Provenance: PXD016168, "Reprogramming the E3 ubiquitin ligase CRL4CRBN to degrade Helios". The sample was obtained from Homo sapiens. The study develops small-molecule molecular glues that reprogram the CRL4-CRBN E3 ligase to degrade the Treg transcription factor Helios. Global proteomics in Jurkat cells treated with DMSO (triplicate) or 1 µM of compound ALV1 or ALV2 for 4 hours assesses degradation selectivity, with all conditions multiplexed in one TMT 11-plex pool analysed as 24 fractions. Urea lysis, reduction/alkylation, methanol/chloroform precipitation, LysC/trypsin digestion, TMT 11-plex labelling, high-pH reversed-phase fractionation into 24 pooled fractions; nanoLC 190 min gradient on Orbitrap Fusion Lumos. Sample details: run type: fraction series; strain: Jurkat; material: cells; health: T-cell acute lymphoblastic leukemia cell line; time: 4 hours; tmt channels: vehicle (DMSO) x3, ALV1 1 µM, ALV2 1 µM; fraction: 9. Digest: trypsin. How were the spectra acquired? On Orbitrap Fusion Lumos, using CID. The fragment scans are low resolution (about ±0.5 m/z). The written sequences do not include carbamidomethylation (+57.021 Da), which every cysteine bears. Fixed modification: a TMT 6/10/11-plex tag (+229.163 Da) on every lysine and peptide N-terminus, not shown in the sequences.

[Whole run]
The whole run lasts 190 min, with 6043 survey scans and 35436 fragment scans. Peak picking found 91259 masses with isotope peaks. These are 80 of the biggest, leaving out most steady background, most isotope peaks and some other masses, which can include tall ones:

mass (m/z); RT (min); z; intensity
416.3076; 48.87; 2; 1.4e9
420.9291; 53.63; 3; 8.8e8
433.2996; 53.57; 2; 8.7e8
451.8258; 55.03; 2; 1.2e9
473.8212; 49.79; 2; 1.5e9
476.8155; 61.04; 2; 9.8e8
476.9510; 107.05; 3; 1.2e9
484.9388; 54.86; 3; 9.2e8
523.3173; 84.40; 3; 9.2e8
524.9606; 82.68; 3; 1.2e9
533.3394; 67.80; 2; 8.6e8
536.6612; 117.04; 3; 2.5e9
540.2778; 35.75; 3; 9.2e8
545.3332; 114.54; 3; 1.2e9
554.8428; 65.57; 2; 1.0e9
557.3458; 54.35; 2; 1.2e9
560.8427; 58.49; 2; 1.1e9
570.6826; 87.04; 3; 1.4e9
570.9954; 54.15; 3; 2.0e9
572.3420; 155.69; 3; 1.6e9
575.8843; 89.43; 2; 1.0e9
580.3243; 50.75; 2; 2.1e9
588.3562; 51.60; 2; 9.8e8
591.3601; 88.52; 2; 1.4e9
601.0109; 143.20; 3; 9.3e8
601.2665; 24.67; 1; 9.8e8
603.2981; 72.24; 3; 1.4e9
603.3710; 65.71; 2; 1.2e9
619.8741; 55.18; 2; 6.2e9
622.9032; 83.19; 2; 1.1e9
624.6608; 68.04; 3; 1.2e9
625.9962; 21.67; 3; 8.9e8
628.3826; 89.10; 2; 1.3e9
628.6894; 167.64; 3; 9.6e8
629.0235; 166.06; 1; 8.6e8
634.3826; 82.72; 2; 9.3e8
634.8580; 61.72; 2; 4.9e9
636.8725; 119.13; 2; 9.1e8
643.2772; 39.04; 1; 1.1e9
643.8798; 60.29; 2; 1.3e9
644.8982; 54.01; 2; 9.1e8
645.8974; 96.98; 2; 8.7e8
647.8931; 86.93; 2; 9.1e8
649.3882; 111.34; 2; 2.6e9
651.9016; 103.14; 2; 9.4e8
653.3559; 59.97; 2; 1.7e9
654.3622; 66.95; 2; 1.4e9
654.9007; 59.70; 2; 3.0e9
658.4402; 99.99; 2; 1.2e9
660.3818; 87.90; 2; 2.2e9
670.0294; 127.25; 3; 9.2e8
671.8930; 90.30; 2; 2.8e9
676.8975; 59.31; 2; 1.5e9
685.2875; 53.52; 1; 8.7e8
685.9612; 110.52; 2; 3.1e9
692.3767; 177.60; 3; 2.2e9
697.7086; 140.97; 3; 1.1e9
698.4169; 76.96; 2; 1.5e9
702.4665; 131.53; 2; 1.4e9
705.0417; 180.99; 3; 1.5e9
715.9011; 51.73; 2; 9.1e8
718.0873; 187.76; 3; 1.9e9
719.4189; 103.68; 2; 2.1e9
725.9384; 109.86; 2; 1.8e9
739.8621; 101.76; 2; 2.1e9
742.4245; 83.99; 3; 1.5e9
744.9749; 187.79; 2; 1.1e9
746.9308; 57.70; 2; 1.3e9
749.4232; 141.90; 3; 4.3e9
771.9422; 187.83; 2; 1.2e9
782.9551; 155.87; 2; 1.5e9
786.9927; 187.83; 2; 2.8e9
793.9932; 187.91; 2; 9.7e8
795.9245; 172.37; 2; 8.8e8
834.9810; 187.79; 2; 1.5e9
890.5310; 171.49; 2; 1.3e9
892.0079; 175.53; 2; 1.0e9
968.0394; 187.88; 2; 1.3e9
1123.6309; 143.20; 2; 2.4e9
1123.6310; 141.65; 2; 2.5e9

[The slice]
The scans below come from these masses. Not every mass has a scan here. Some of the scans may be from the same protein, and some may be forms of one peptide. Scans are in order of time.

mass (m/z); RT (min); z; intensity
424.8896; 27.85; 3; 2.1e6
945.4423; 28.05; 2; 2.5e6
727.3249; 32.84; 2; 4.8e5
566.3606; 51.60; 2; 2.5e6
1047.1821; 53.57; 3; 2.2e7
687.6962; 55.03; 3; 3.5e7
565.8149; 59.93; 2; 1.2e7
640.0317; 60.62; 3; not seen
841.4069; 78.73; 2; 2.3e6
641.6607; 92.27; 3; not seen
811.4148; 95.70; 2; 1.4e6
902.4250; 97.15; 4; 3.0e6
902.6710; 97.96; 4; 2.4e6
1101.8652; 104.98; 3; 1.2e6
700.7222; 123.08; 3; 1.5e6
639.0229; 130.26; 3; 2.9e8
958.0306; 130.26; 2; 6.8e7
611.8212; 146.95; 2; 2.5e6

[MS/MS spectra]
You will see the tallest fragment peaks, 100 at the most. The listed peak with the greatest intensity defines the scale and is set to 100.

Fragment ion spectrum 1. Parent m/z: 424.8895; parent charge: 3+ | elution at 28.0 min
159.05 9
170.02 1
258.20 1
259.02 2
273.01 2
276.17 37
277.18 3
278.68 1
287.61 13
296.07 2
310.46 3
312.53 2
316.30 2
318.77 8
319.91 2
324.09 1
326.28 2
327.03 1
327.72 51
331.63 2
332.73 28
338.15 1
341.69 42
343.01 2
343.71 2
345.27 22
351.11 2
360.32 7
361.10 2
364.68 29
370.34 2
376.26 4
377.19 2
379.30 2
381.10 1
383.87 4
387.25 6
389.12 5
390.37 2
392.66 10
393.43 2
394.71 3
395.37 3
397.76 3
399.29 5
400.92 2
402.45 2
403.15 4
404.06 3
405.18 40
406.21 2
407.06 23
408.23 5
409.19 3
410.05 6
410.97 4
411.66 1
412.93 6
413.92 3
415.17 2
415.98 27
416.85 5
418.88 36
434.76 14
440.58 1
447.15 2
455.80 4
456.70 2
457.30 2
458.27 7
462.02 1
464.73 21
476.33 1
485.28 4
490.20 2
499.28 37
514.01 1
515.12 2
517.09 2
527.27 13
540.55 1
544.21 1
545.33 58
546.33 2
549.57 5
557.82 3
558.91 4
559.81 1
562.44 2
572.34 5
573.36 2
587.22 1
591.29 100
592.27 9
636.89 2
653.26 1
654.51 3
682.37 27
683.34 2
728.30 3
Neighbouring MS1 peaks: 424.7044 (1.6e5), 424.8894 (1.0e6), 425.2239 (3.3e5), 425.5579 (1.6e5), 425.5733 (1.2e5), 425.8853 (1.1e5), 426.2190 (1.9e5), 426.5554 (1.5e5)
Assignment: DLSHWETR - almost certain, 99%
Identified fragments:
159.05 → imm. W
276.17 → y2+
287.61 → y4-NH3++ or y4-H2O++
332.73 → b4-H2O++
341.69 → b4++
345.27 → b1+
364.68 → y5++
387.25 → y3-H2O+
405.18 → y3+
406.21 → y3+ isotope
418.88 → precursor-H2O+++
434.76 → b5++
458.27 → b2+
464.73 → y7++
499.28 → b6++
527.27 → b3-H2O+
545.33 → b3+
546.33 → b3+ isotope
591.29 → y4+
592.27 → y4+ isotope
682.37 → b4+
683.34 → b4+ isotope
728.30 → y5+

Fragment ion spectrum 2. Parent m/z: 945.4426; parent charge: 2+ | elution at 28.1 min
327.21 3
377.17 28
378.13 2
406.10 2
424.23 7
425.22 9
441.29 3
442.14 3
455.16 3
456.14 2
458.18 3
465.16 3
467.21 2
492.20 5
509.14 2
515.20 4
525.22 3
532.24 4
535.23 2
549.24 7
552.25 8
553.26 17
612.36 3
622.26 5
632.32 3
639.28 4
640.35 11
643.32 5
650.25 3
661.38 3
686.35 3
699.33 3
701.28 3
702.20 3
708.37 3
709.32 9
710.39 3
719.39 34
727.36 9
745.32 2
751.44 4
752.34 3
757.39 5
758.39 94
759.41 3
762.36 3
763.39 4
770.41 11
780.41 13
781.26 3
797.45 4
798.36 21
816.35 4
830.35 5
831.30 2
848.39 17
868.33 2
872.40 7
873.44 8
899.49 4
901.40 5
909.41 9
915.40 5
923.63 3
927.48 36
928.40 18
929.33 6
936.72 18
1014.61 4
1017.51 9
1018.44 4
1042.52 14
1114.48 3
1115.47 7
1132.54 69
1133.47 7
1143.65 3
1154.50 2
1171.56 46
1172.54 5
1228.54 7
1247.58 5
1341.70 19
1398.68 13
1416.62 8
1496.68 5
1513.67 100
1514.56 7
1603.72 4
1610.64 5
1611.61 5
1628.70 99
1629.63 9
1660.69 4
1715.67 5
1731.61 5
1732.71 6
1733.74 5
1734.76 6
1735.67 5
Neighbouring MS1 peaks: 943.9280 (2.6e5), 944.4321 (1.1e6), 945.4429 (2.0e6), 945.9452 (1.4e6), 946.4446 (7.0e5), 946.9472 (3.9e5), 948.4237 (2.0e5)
Assignment: GGGGGQDNGLEGLGN(deam)DSR - almost certain, 99%
Identified fragments:
377.17 → y3+
378.13 → y3+ isotope
458.18 → b4+
492.20 → y4+
515.20 → b5+
532.24 → y5-NH3+
549.24 → y5+
643.32 → b6+
701.28 → y7-H2O+
719.39 → y7+
745.32 → y15++
758.39 → b7+
759.41 → b7+ isotope
830.35 → y8-H2O+
848.39 → y8+
872.40 → b8+
901.40 → a9+
936.72 → precursor-H2O++
1042.52 → b10+
1114.48 → y11-H2O+
1115.47 → y11-NH3+
1132.54 → y11+
1133.47 → y11+ isotope
1154.50 → b11-NH3+
1171.56 → b11+
1172.54 → b11+ isotope
1228.54 → b12+
1247.58 → y12+
1341.70 → b13+
1398.68 → b14+
1496.68 → b15-NH3+
1513.67 → b15+
1514.56 → b15+ isotope
1603.72 → y17+
1610.64 → b16-H2O+
1611.61 → b16-H2O+ isotope
1628.70 → b16+
1629.63 → b16+ isotope

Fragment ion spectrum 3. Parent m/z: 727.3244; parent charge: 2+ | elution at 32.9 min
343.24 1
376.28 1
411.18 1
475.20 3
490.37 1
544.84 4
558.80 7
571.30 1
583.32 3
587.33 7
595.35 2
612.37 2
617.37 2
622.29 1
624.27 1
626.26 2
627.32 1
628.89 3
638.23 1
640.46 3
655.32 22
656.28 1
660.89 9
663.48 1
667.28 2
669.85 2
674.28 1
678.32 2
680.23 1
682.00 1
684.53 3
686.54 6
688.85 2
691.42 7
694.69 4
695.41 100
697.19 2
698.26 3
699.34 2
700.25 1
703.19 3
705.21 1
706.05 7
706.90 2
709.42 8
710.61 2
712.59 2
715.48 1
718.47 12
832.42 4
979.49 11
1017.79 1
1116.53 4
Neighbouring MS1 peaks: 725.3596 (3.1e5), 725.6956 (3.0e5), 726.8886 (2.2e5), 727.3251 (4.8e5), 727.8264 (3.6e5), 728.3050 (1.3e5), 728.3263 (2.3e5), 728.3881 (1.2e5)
Assignment: NCLTNFHGM(ox)D - almost certain, 99%
Identified fragments:
475.20 → y4+
558.80 → b7++
587.33 → b8++
660.89 → b9++
832.42 → b5+
979.49 → b6+
1116.53 → b7+

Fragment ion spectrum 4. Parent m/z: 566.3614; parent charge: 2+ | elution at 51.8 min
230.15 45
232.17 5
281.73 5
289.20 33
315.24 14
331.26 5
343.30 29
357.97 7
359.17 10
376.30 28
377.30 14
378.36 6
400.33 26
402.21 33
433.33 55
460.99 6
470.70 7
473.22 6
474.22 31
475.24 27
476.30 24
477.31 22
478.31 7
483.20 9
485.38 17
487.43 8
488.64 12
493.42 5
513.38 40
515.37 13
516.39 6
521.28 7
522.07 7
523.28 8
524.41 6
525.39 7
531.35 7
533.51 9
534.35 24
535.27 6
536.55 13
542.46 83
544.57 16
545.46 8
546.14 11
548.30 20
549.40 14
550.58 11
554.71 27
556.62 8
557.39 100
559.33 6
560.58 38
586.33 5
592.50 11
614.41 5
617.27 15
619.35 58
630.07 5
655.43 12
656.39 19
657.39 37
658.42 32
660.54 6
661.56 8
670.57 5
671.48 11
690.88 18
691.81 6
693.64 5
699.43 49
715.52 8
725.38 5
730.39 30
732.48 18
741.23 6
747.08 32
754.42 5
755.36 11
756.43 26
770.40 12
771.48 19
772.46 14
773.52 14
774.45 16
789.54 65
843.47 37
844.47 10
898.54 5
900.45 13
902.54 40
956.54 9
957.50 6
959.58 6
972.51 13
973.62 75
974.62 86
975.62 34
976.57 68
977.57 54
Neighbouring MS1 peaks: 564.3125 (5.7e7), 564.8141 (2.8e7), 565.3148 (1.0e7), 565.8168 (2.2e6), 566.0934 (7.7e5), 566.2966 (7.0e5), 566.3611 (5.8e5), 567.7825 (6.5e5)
Assignment: LGLGEGK - about even, 45%
Identified fragments:
315.24 → a1+
343.30 → b1+
376.30 → y1+
400.33 → b2+
433.33 → y2+
485.38 → a3+
513.38 → b3+
557.39 → precursor-H2O++
619.35 → y4+
671.48 → a5+
699.43 → b5+
732.48 → y5+
756.43 → b6+
771.48 → y6-H2O+
789.54 → y6+

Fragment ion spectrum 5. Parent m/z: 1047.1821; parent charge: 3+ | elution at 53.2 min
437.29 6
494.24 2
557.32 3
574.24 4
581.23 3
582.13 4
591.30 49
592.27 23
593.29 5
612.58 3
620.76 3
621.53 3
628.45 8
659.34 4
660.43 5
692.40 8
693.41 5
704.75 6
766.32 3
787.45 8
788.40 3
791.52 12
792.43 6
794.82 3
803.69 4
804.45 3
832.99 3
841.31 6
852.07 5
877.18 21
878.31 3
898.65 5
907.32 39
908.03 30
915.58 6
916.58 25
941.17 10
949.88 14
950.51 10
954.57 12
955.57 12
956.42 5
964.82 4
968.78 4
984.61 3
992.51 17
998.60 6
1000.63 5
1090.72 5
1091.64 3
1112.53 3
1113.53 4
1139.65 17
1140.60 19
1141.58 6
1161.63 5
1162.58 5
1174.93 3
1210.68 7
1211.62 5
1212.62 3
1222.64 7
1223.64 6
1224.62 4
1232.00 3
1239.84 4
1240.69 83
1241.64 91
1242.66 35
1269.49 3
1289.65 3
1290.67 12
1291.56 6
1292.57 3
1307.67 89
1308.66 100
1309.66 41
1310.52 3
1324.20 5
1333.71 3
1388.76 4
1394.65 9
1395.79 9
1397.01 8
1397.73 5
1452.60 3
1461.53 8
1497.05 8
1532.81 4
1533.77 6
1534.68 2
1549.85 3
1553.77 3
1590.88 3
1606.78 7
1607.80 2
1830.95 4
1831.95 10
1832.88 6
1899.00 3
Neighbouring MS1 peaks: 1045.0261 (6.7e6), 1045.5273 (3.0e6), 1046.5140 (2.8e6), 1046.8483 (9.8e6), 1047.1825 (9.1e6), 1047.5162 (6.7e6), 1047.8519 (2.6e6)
Assignment: unidentified

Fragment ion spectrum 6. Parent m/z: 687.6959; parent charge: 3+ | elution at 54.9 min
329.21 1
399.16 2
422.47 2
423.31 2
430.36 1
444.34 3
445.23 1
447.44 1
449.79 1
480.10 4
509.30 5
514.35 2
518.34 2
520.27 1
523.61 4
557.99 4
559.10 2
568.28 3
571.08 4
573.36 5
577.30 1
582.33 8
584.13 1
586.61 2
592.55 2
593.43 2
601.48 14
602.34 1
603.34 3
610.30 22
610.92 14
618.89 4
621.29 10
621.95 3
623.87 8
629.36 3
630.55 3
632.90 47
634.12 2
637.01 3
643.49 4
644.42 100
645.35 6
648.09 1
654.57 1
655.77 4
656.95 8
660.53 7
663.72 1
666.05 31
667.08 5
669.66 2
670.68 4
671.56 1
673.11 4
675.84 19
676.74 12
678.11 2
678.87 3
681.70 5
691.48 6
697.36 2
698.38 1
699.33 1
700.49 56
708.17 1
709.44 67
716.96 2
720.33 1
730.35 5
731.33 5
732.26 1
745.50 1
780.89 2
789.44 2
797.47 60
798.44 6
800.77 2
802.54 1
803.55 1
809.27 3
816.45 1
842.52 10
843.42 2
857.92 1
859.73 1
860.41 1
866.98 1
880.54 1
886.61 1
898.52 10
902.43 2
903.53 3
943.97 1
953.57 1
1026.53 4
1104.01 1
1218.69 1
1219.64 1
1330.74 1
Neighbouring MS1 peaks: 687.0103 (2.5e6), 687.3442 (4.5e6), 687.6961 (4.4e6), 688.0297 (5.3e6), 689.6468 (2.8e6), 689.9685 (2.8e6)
Assignment: IWDPTPSHTPAGAATPGR - almost certain, 99%
Identified fragments:
518.34 → y11++
582.33 → b8++
601.48 → y13-H2O++
610.30 → y13++
623.87 → b9-H2O++
629.36 → y7+
632.90 → b9++
644.42 → b3+
645.35 → b3+ isotope
700.49 → y8+
709.44 → y15++
780.89 → b13++
797.47 → y9+
798.44 → y9+ isotope
842.52 → b5+
843.42 → b5+ isotope
898.52 → y10+
1026.53 → b7+

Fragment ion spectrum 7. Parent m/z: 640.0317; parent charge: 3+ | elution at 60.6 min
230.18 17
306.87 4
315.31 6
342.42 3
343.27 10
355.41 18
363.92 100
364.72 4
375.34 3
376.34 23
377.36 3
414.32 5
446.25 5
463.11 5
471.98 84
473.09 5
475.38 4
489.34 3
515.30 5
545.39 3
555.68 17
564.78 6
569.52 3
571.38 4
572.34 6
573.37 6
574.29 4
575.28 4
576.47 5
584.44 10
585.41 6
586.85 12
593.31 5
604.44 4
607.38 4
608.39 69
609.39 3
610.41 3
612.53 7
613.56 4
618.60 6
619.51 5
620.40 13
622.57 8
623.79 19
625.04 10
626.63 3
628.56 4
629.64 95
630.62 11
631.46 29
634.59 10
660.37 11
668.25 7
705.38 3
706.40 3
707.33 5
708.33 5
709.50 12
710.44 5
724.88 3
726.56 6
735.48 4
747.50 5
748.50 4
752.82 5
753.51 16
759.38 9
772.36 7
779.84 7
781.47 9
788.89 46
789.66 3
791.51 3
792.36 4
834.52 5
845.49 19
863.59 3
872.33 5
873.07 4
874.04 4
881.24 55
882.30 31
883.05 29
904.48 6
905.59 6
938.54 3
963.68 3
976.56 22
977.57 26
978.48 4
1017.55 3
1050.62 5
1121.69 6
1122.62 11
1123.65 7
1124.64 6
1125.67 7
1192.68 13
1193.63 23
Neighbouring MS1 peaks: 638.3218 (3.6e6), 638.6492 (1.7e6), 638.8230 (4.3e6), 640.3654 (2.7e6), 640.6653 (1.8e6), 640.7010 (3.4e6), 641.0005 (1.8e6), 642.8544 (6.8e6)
Assignment: IAGLYNDSEPPRK - almost certain, 99%
Identified fragments:
343.27 → b1+
363.92 → y4++
376.34 → y1+
377.36 → y1+ isotope
414.32 → b2+
471.98 → y6++
584.44 → b4+
629.64 → y3+
630.62 → y3+ isotope
709.50 → y4-NH3+
710.44 → y4-NH3+ isotope
726.56 → y4+
747.50 → b5+
788.89 → y12++
976.56 → b7+
1192.68 → b9+

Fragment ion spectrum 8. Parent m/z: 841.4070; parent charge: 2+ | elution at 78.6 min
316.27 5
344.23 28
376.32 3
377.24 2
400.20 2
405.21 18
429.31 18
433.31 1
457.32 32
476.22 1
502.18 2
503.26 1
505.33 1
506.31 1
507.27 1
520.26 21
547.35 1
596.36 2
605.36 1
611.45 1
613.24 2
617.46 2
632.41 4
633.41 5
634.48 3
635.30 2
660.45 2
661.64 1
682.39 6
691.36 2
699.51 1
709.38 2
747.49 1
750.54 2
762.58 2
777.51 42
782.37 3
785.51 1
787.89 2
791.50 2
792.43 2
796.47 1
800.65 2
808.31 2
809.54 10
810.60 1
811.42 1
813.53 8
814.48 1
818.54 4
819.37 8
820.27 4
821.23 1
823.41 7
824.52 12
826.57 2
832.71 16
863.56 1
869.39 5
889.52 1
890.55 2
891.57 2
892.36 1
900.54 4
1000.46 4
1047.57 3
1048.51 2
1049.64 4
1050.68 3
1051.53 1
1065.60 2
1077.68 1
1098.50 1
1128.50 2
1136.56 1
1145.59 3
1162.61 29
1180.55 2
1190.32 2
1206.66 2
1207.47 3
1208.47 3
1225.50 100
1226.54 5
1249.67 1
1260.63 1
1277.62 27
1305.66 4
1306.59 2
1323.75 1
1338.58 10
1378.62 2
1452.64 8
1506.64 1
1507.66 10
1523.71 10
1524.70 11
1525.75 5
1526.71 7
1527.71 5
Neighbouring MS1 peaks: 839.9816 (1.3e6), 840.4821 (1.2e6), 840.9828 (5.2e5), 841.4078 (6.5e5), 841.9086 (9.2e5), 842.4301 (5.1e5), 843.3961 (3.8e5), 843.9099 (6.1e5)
Assignment: NIPQMSFDDTER - almost certain, 99%
Identified fragments:
316.27 → a1+
344.23 → b1+
405.21 → y3+
429.31 → a2+
457.32 → b2+
502.18 → y4-H2O+
520.26 → y4+
635.30 → y5+
682.39 → b4+
782.37 → y6+
813.53 → b5+
814.48 → b5+ isotope
832.71 → precursor-H2O++
869.39 → y7+
900.54 → b6+
1000.46 → y8+
1047.57 → b7+
1048.51 → b7+ isotope
1145.59 → b8-NH3+
1162.61 → b8+
1207.47 → y10-H2O+
1225.50 → y10+
1226.54 → y10+ isotope
1277.62 → b9+
1338.58 → y11+
1507.66 → b11+

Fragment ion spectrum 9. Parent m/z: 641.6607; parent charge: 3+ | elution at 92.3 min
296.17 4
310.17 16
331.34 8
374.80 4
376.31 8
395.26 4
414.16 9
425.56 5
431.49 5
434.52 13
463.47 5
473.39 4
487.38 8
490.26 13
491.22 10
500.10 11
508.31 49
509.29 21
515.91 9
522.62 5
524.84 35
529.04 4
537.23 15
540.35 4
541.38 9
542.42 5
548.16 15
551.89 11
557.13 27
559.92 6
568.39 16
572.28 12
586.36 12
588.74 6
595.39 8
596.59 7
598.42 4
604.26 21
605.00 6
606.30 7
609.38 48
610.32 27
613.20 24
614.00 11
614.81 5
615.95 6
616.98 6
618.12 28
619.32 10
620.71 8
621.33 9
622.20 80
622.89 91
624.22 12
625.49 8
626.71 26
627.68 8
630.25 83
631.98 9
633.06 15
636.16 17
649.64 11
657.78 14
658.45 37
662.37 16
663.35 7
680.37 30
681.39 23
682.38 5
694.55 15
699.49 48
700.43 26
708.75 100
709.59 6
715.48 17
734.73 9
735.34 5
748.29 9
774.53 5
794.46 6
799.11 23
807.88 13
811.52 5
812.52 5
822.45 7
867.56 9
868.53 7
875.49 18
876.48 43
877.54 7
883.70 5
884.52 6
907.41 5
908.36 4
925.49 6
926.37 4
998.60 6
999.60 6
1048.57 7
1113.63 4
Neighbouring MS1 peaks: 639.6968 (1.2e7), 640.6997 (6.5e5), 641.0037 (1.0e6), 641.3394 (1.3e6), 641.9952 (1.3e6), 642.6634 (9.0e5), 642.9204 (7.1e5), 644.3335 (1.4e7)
Assignment: TPIGTPAMNMATPTPGH - almost certain, 99%
Identified fragments:
310.17 → y3+
331.34 → b1+
463.47 → y9++
490.26 → y5-H2O+
500.10 → b8++
508.31 → y5+
509.29 → y5+ isotope
541.38 → b3+
557.13 → b9++
598.42 → b4+
609.38 → y6+
622.20 → b10++
662.37 → y7-H2O+
680.37 → y7+
699.49 → b5+
700.43 → b5+ isotope
708.75 → b12++
811.52 → y8+
867.56 → b7+
875.49 → b16-H2O++
884.52 → b16++
907.41 → y9-H2O+
925.49 → y9+
926.37 → y9+ isotope
998.60 → b8+

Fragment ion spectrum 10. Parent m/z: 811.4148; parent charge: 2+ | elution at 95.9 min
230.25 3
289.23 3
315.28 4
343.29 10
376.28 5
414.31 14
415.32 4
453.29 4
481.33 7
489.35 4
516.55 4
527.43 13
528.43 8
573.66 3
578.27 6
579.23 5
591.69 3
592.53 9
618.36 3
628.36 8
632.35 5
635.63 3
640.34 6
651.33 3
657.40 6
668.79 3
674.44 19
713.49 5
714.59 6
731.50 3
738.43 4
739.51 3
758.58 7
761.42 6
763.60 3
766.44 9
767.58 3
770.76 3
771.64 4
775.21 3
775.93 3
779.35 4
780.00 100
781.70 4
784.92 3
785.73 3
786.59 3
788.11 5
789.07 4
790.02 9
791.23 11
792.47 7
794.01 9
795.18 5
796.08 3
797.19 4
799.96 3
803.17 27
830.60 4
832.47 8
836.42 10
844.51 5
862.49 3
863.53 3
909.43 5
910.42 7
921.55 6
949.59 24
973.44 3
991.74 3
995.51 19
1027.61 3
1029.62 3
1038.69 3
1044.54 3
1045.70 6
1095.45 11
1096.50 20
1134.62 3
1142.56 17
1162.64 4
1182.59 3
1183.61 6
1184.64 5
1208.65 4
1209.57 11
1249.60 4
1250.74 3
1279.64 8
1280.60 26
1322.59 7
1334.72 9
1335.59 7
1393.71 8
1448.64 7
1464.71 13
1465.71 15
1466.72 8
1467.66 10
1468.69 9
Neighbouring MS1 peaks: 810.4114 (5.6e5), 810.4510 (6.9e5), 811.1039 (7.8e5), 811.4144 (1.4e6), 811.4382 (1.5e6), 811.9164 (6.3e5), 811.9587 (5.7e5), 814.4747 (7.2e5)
Assignment: IAIWTTECENR - highly likely, 90%
Identified fragments:
289.23 → y2+
315.28 → a1+
343.29 → b1+
414.31 → b2+
415.32 → b2+ isotope
527.43 → b3+
578.27 → y4+
640.34 → y10++
713.49 → b4+
909.43 → y7+
1044.54 → b7+
1095.45 → y8+
1208.65 → y9+
1279.64 → y10+

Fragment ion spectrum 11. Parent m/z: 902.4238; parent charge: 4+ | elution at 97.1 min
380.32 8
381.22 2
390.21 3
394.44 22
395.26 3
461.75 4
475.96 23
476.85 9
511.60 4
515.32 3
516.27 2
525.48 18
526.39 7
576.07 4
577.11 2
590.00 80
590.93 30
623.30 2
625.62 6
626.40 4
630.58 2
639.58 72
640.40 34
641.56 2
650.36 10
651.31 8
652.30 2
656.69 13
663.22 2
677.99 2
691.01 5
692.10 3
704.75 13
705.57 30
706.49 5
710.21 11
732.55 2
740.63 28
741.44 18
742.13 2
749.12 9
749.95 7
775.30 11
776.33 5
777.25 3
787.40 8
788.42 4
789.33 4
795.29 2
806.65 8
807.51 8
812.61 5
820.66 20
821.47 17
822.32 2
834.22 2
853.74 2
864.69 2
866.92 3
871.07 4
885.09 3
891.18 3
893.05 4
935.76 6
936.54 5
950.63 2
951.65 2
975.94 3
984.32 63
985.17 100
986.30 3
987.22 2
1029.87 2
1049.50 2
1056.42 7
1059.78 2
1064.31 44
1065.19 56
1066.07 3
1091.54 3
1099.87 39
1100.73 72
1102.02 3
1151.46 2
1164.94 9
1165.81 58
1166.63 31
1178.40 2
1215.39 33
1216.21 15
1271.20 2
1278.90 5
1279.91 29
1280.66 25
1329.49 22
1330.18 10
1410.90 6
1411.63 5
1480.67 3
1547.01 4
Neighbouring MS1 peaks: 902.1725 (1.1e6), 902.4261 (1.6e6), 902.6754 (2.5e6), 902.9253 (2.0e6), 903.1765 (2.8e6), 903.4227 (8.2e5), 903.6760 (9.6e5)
Assignment: CPYHYVEVMACPSGCLNGGGQLQAPDRPSR via the M+1 peak - about even, 50%; else CPYHYVEVMACPSGCLN(deam)GGGQLQAPDRPSR - less likely, 15%
Identified fragments for the leading candidate:
390.21 → b1+
394.44 → b4++
475.96 → b5++
515.32 → y4+
525.48 → b6++
590.00 → b7++
639.58 → b8++
650.36 → b3+
656.69 → y19+++
704.75 → b9++
740.63 → b10++
787.40 → b4+
788.42 → b4+ isotope
820.66 → b11++
950.63 → b5+
984.32 → y19++
1049.50 → b6+
1064.31 → y20++
1099.87 → y21++
1164.94 → y22++

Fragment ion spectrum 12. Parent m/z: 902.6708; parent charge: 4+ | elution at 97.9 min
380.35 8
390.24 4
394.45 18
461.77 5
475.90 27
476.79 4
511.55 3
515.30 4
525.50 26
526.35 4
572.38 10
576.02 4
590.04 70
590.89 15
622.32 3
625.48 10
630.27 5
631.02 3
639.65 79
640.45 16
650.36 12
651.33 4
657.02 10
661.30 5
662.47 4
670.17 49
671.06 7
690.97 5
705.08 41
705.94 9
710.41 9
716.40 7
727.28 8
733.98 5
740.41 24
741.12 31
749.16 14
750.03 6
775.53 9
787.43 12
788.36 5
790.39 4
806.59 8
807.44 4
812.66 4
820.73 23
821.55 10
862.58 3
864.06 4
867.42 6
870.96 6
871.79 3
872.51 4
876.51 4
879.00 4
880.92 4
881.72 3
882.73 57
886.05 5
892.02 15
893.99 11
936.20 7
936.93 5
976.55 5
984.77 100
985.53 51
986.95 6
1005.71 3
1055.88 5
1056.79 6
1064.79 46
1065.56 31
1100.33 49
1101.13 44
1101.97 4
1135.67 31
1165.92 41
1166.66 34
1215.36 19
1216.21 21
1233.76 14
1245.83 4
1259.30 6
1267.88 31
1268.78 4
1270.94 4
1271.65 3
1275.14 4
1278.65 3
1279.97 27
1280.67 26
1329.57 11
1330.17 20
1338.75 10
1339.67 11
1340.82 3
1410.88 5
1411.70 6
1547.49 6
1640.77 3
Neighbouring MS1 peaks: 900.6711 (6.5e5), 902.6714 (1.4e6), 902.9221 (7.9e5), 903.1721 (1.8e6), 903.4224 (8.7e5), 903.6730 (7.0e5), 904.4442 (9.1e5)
Assignment: CPYHYVEVMACPSGCLN(deam)GGGQLQAPDRPSR via the M+1 peak - highly likely, 85%
Identified fragments:
390.24 → b1+
394.45 → b4++
475.90 → b5++
515.30 → y4+
525.50 → b6++
590.04 → b7++
622.32 → a3+
630.27 → y5+
639.65 → b8++
650.36 → b3+
651.33 → b3+ isotope
657.02 → y19+++
670.17 → y13++
705.08 → b9++
710.41 → y6-NH3+ or y20+++
740.41 → b10++
787.43 → b4+
788.36 → b4+ isotope
820.73 → b11++
864.06 → y16++
936.20 → y18++
984.77 → y19++
1064.79 → y20++
1100.33 → y21++
1165.92 → y22++
1215.36 → y23++
1279.97 → y24++
1329.57 → y25++
1338.75 → y13+
1410.88 → y26++

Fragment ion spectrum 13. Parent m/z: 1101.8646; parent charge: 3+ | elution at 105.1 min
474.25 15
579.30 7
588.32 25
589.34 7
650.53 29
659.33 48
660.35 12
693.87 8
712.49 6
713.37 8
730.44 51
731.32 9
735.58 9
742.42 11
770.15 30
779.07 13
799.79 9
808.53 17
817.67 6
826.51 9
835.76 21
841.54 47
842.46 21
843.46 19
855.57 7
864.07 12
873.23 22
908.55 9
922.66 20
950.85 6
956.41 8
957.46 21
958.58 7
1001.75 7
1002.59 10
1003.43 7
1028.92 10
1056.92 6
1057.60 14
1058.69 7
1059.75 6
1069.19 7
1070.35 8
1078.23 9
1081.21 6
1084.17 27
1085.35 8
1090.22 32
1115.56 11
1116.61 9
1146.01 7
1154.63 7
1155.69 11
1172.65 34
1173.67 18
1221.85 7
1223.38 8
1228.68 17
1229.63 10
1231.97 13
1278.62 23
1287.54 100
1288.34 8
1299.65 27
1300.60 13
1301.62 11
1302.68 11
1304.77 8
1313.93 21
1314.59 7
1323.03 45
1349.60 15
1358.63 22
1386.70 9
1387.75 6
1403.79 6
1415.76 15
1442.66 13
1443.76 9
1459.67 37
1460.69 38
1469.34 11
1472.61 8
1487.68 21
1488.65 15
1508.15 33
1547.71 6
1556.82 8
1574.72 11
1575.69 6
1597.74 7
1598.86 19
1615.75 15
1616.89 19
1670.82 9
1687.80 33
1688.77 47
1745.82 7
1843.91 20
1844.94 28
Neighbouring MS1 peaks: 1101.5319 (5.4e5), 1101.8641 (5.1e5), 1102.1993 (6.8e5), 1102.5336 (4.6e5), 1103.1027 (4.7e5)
Assignment: SFDYVN(deam)GSQASTSIGVGTEGGTNLAANNANR via the M+1 peak - more likely than not, 75%; else SFDYVNGSQ(deam)ASTSIGVGTEGGTNLAANNANR via the M+1 peak - less likely, 10%
Identified fragments for the leading candidate:
474.25 → y4+
579.30 → b3+
588.32 → y5+
589.34 → y5+ isotope
650.53 → b10++
659.33 → y6+
660.35 → y6+ isotope
713.37 → y7-NH3+
730.44 → y7+ or y15++
742.42 → b4+
808.53 → y17++
841.54 → b5+
842.46 → b5+ isotope
843.46 → y8+
864.07 → b15-H2O++
873.23 → b15++
908.55 → y19++
922.66 → b16++
956.41 → b6+
957.46 → y9+
958.58 → y9+ isotope
1001.75 → b18++
1002.59 → y21++
1115.56 → y11+
1116.61 → y11+ isotope
1154.63 → y12-H2O+
1172.65 → y12+
1228.68 → b9+
1229.63 → b9+ isotope
1231.97 → y26++
1287.54 → b24++
1299.65 → b10+
1300.60 → b10+ isotope
1301.62 → y13+
1302.68 → y13+ isotope
1323.03 → b25++
1358.63 → a11+ or b26++
1386.70 → b11+
1387.75 → b11+ isotope
1442.66 → y15-NH3+
1443.76 → y15-NH3+ isotope
1459.67 → y15+
1460.69 → y15+ isotope
1487.68 → b12+
1488.65 → b12+ isotope
1508.15 → b29++
1574.72 → b13+
1575.69 → b13+ isotope
1597.74 → y17-H2O+
1615.75 → y17+
1616.89 → y17+ isotope
1670.82 → b14-NH3+
1687.80 → b14+
1843.91 → b16+
1844.94 → b16+ isotope

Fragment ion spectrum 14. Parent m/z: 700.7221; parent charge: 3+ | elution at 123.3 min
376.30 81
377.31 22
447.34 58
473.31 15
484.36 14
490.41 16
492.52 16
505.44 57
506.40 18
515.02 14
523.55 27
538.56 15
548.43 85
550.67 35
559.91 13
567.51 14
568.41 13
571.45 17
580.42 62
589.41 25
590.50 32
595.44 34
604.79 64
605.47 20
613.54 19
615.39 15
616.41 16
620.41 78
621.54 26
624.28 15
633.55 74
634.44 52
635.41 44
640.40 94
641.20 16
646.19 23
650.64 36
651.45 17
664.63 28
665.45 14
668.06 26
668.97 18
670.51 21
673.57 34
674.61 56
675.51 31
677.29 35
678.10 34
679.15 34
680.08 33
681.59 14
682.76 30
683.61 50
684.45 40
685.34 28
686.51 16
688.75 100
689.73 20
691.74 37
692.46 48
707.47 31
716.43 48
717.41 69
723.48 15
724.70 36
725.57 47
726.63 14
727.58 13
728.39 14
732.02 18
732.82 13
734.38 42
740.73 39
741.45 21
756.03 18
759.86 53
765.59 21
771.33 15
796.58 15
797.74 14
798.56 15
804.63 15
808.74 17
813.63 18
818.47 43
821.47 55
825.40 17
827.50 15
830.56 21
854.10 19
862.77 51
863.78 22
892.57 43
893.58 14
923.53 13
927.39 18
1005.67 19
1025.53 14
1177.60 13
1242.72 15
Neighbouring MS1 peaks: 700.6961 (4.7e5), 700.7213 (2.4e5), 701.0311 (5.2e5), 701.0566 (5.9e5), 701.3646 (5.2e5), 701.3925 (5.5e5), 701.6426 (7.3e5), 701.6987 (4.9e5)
Assignment: SGEVDLHQLASTWAK - almost certain, 99%
Identified fragments:
376.30 → y1+
377.31 → y1+ isotope
447.34 → y2+
484.36 → b7++
548.43 → b8++
567.51 → y8++
604.79 → b9++
615.39 → y3-H2O+
616.41 → y3-NH3+
633.55 → y3+
640.40 → b10++
692.46 → y10++
717.41 → b5+
734.38 → y4+ or b12++
821.47 → y5+
827.50 → b13++
830.56 → b6+
854.10 → b14-H2O++
892.57 → y6+
893.58 → y6+ isotope
1005.67 → y7+

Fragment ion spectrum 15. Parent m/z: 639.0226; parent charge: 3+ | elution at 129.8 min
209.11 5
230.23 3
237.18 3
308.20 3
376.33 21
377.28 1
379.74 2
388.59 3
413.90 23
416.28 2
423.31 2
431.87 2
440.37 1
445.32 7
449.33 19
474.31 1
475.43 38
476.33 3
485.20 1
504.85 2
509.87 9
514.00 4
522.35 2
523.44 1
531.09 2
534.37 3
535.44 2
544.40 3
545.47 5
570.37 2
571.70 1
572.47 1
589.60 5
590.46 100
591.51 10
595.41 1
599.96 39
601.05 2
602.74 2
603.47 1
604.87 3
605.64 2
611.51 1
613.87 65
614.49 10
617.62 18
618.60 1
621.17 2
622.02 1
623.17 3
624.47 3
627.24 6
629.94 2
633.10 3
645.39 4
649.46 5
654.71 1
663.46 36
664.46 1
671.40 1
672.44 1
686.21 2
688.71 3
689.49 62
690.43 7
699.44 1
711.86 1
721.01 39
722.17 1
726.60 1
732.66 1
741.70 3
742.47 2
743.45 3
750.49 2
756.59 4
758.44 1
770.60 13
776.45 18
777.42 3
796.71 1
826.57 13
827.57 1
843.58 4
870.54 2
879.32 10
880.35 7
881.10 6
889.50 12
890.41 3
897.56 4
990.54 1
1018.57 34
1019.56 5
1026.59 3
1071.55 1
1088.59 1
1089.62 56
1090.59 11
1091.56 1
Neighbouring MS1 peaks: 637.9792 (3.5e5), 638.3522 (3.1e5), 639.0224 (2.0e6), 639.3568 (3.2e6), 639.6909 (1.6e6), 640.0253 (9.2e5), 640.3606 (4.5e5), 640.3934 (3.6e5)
Assignment: WQTMIEAHVDVK - almost certain, 99%
Identified fragments:
376.33 → y1+
377.28 → y1+ isotope
413.90 → y5++
416.28 → b1+
449.33 → y6++
475.43 → y2+
476.33 → y2+ isotope
509.87 → b6++
514.00 → y7++
544.40 → b2+
545.47 → b7++
590.46 → y3+
591.51 → y3+ isotope
613.87 → b8++
645.39 → b3+
663.46 → b9++
689.49 → y4+
690.43 → y4+ isotope
721.01 → b10++
770.60 → b11++
776.45 → b4+
777.42 → b4+ isotope
826.57 → y5+
827.57 → y5+ isotope
889.50 → b5+
890.41 → b5+ isotope
897.56 → y6+
1018.57 → b6+
1019.56 → b6+ isotope
1026.59 → y7+
1089.62 → b7+
1090.59 → b7+ isotope

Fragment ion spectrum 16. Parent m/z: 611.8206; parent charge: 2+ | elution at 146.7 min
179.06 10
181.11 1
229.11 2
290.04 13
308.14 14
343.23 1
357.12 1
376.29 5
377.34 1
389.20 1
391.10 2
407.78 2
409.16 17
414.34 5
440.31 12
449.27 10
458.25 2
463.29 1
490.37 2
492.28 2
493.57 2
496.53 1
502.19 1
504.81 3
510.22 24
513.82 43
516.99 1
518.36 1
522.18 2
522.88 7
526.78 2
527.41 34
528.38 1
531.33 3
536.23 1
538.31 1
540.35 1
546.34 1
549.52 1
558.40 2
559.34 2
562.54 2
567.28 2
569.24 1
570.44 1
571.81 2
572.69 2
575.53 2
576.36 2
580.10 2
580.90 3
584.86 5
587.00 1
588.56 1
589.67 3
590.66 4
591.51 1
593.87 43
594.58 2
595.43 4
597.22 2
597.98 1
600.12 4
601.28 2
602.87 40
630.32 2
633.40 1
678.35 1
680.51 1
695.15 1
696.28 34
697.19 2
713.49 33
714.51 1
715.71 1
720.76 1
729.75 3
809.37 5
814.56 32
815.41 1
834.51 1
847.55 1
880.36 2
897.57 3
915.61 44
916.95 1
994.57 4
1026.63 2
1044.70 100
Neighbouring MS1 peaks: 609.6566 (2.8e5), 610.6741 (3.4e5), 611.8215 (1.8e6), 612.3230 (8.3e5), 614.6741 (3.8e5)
Against scan 10, the neutral mass is about 399.19 Da lighter. The peaks in common include scan 10's b2+, b3+, b4+ and b7+. Moved by the same mass: scan 10's y4+ to 179.06 (y1+ here), y7+ to 510.22 (y4+ here), y8+ to 696.28 (y5+ here), y9+ to 809.37 (y6+ here), y10+ to 880.36 (y7+ here).
Assignment: IAIWTTEC - almost certain, 99%
Identified fragments:
179.06 → y1+
290.04 → y2-H2O+
308.14 → y2+
409.16 → y3+
414.34 → b2+
510.22 → y4+
527.41 → b3+
528.38 → b3+ isotope
602.87 → precursor-H2O++
696.28 → y5+
697.19 → y5+ isotope
713.49 → b4+
714.51 → b4+ isotope
809.37 → y6+
814.56 → b5+
815.41 → b5+ isotope
880.36 → y7+
897.57 → b6-H2O+
915.61 → b6+
1044.70 → b7+

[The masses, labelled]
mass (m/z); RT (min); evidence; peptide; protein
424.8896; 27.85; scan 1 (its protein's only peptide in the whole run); DLSHWETR; TANGO2 (rests on one peptide)
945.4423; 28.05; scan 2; GGGGGQDNGLEGLGN(deam)DSR; SNRNP70
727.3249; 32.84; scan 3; NCLTNFHGM(ox)D; RPS3A
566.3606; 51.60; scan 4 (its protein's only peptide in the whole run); LGLGEGK (only a guess); MTERF4, if the peptide is right (rests on one peptide)
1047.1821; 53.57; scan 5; not assigned; -
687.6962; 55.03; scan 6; IWDPTPSHTPAGAATPGR; SF3B1
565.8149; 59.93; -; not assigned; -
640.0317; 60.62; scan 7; IAGLYNDSEPPRK; SGF29
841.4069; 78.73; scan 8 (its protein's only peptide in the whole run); NIPQMSFDDTER; PITHD1 (rests on one peptide)
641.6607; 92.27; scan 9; TPIGTPAMNMATPTPGH; SF3B1
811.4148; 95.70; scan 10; IAIWTTECENR; EIF4E
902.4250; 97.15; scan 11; CPYHYVEVMACPSGCLNGGGQLQAPDRPSR via the M+1 peak (uncertain); CIAO3, if the peptide is right
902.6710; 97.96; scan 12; CPYHYVEVMACPSGCLN(deam)GGGQLQAPDRPSR via the M+1 peak; CIAO3
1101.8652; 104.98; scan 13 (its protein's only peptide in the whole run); SFDYVN(deam)GSQASTSIGVGTEGGTNLAANNANR via the M+1 peak (uncertain); HYCC2 (rests on one peptide)
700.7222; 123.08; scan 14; SGEVDLHQLASTWAK; FERRY3
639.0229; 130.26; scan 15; WQTMIEAHVDVK; RPS3A
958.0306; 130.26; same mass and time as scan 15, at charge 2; WQTMIEAHVDVK; RPS3A
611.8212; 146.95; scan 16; IAIWTTEC; EIF4E

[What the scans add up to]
- Scans 3 and 15: 2 peptides of Small ribosomal subunit protein eS1 (RPS3A, P61247). These scans cover residues 95-104 and 117-128 of its 264 residues.
- Scans 6 and 9: 2 peptides of Splicing factor 3B subunit 1 (SF3B1, O75533). These scans cover residues 253-270 and 358-374 of its 1304 residues.
- Scans 10 and 16: 2 peptides of Eukaryotic translation initiation factor 4E (EIF4E, P06730). These scans cover residues 163-173 of its 217 residues.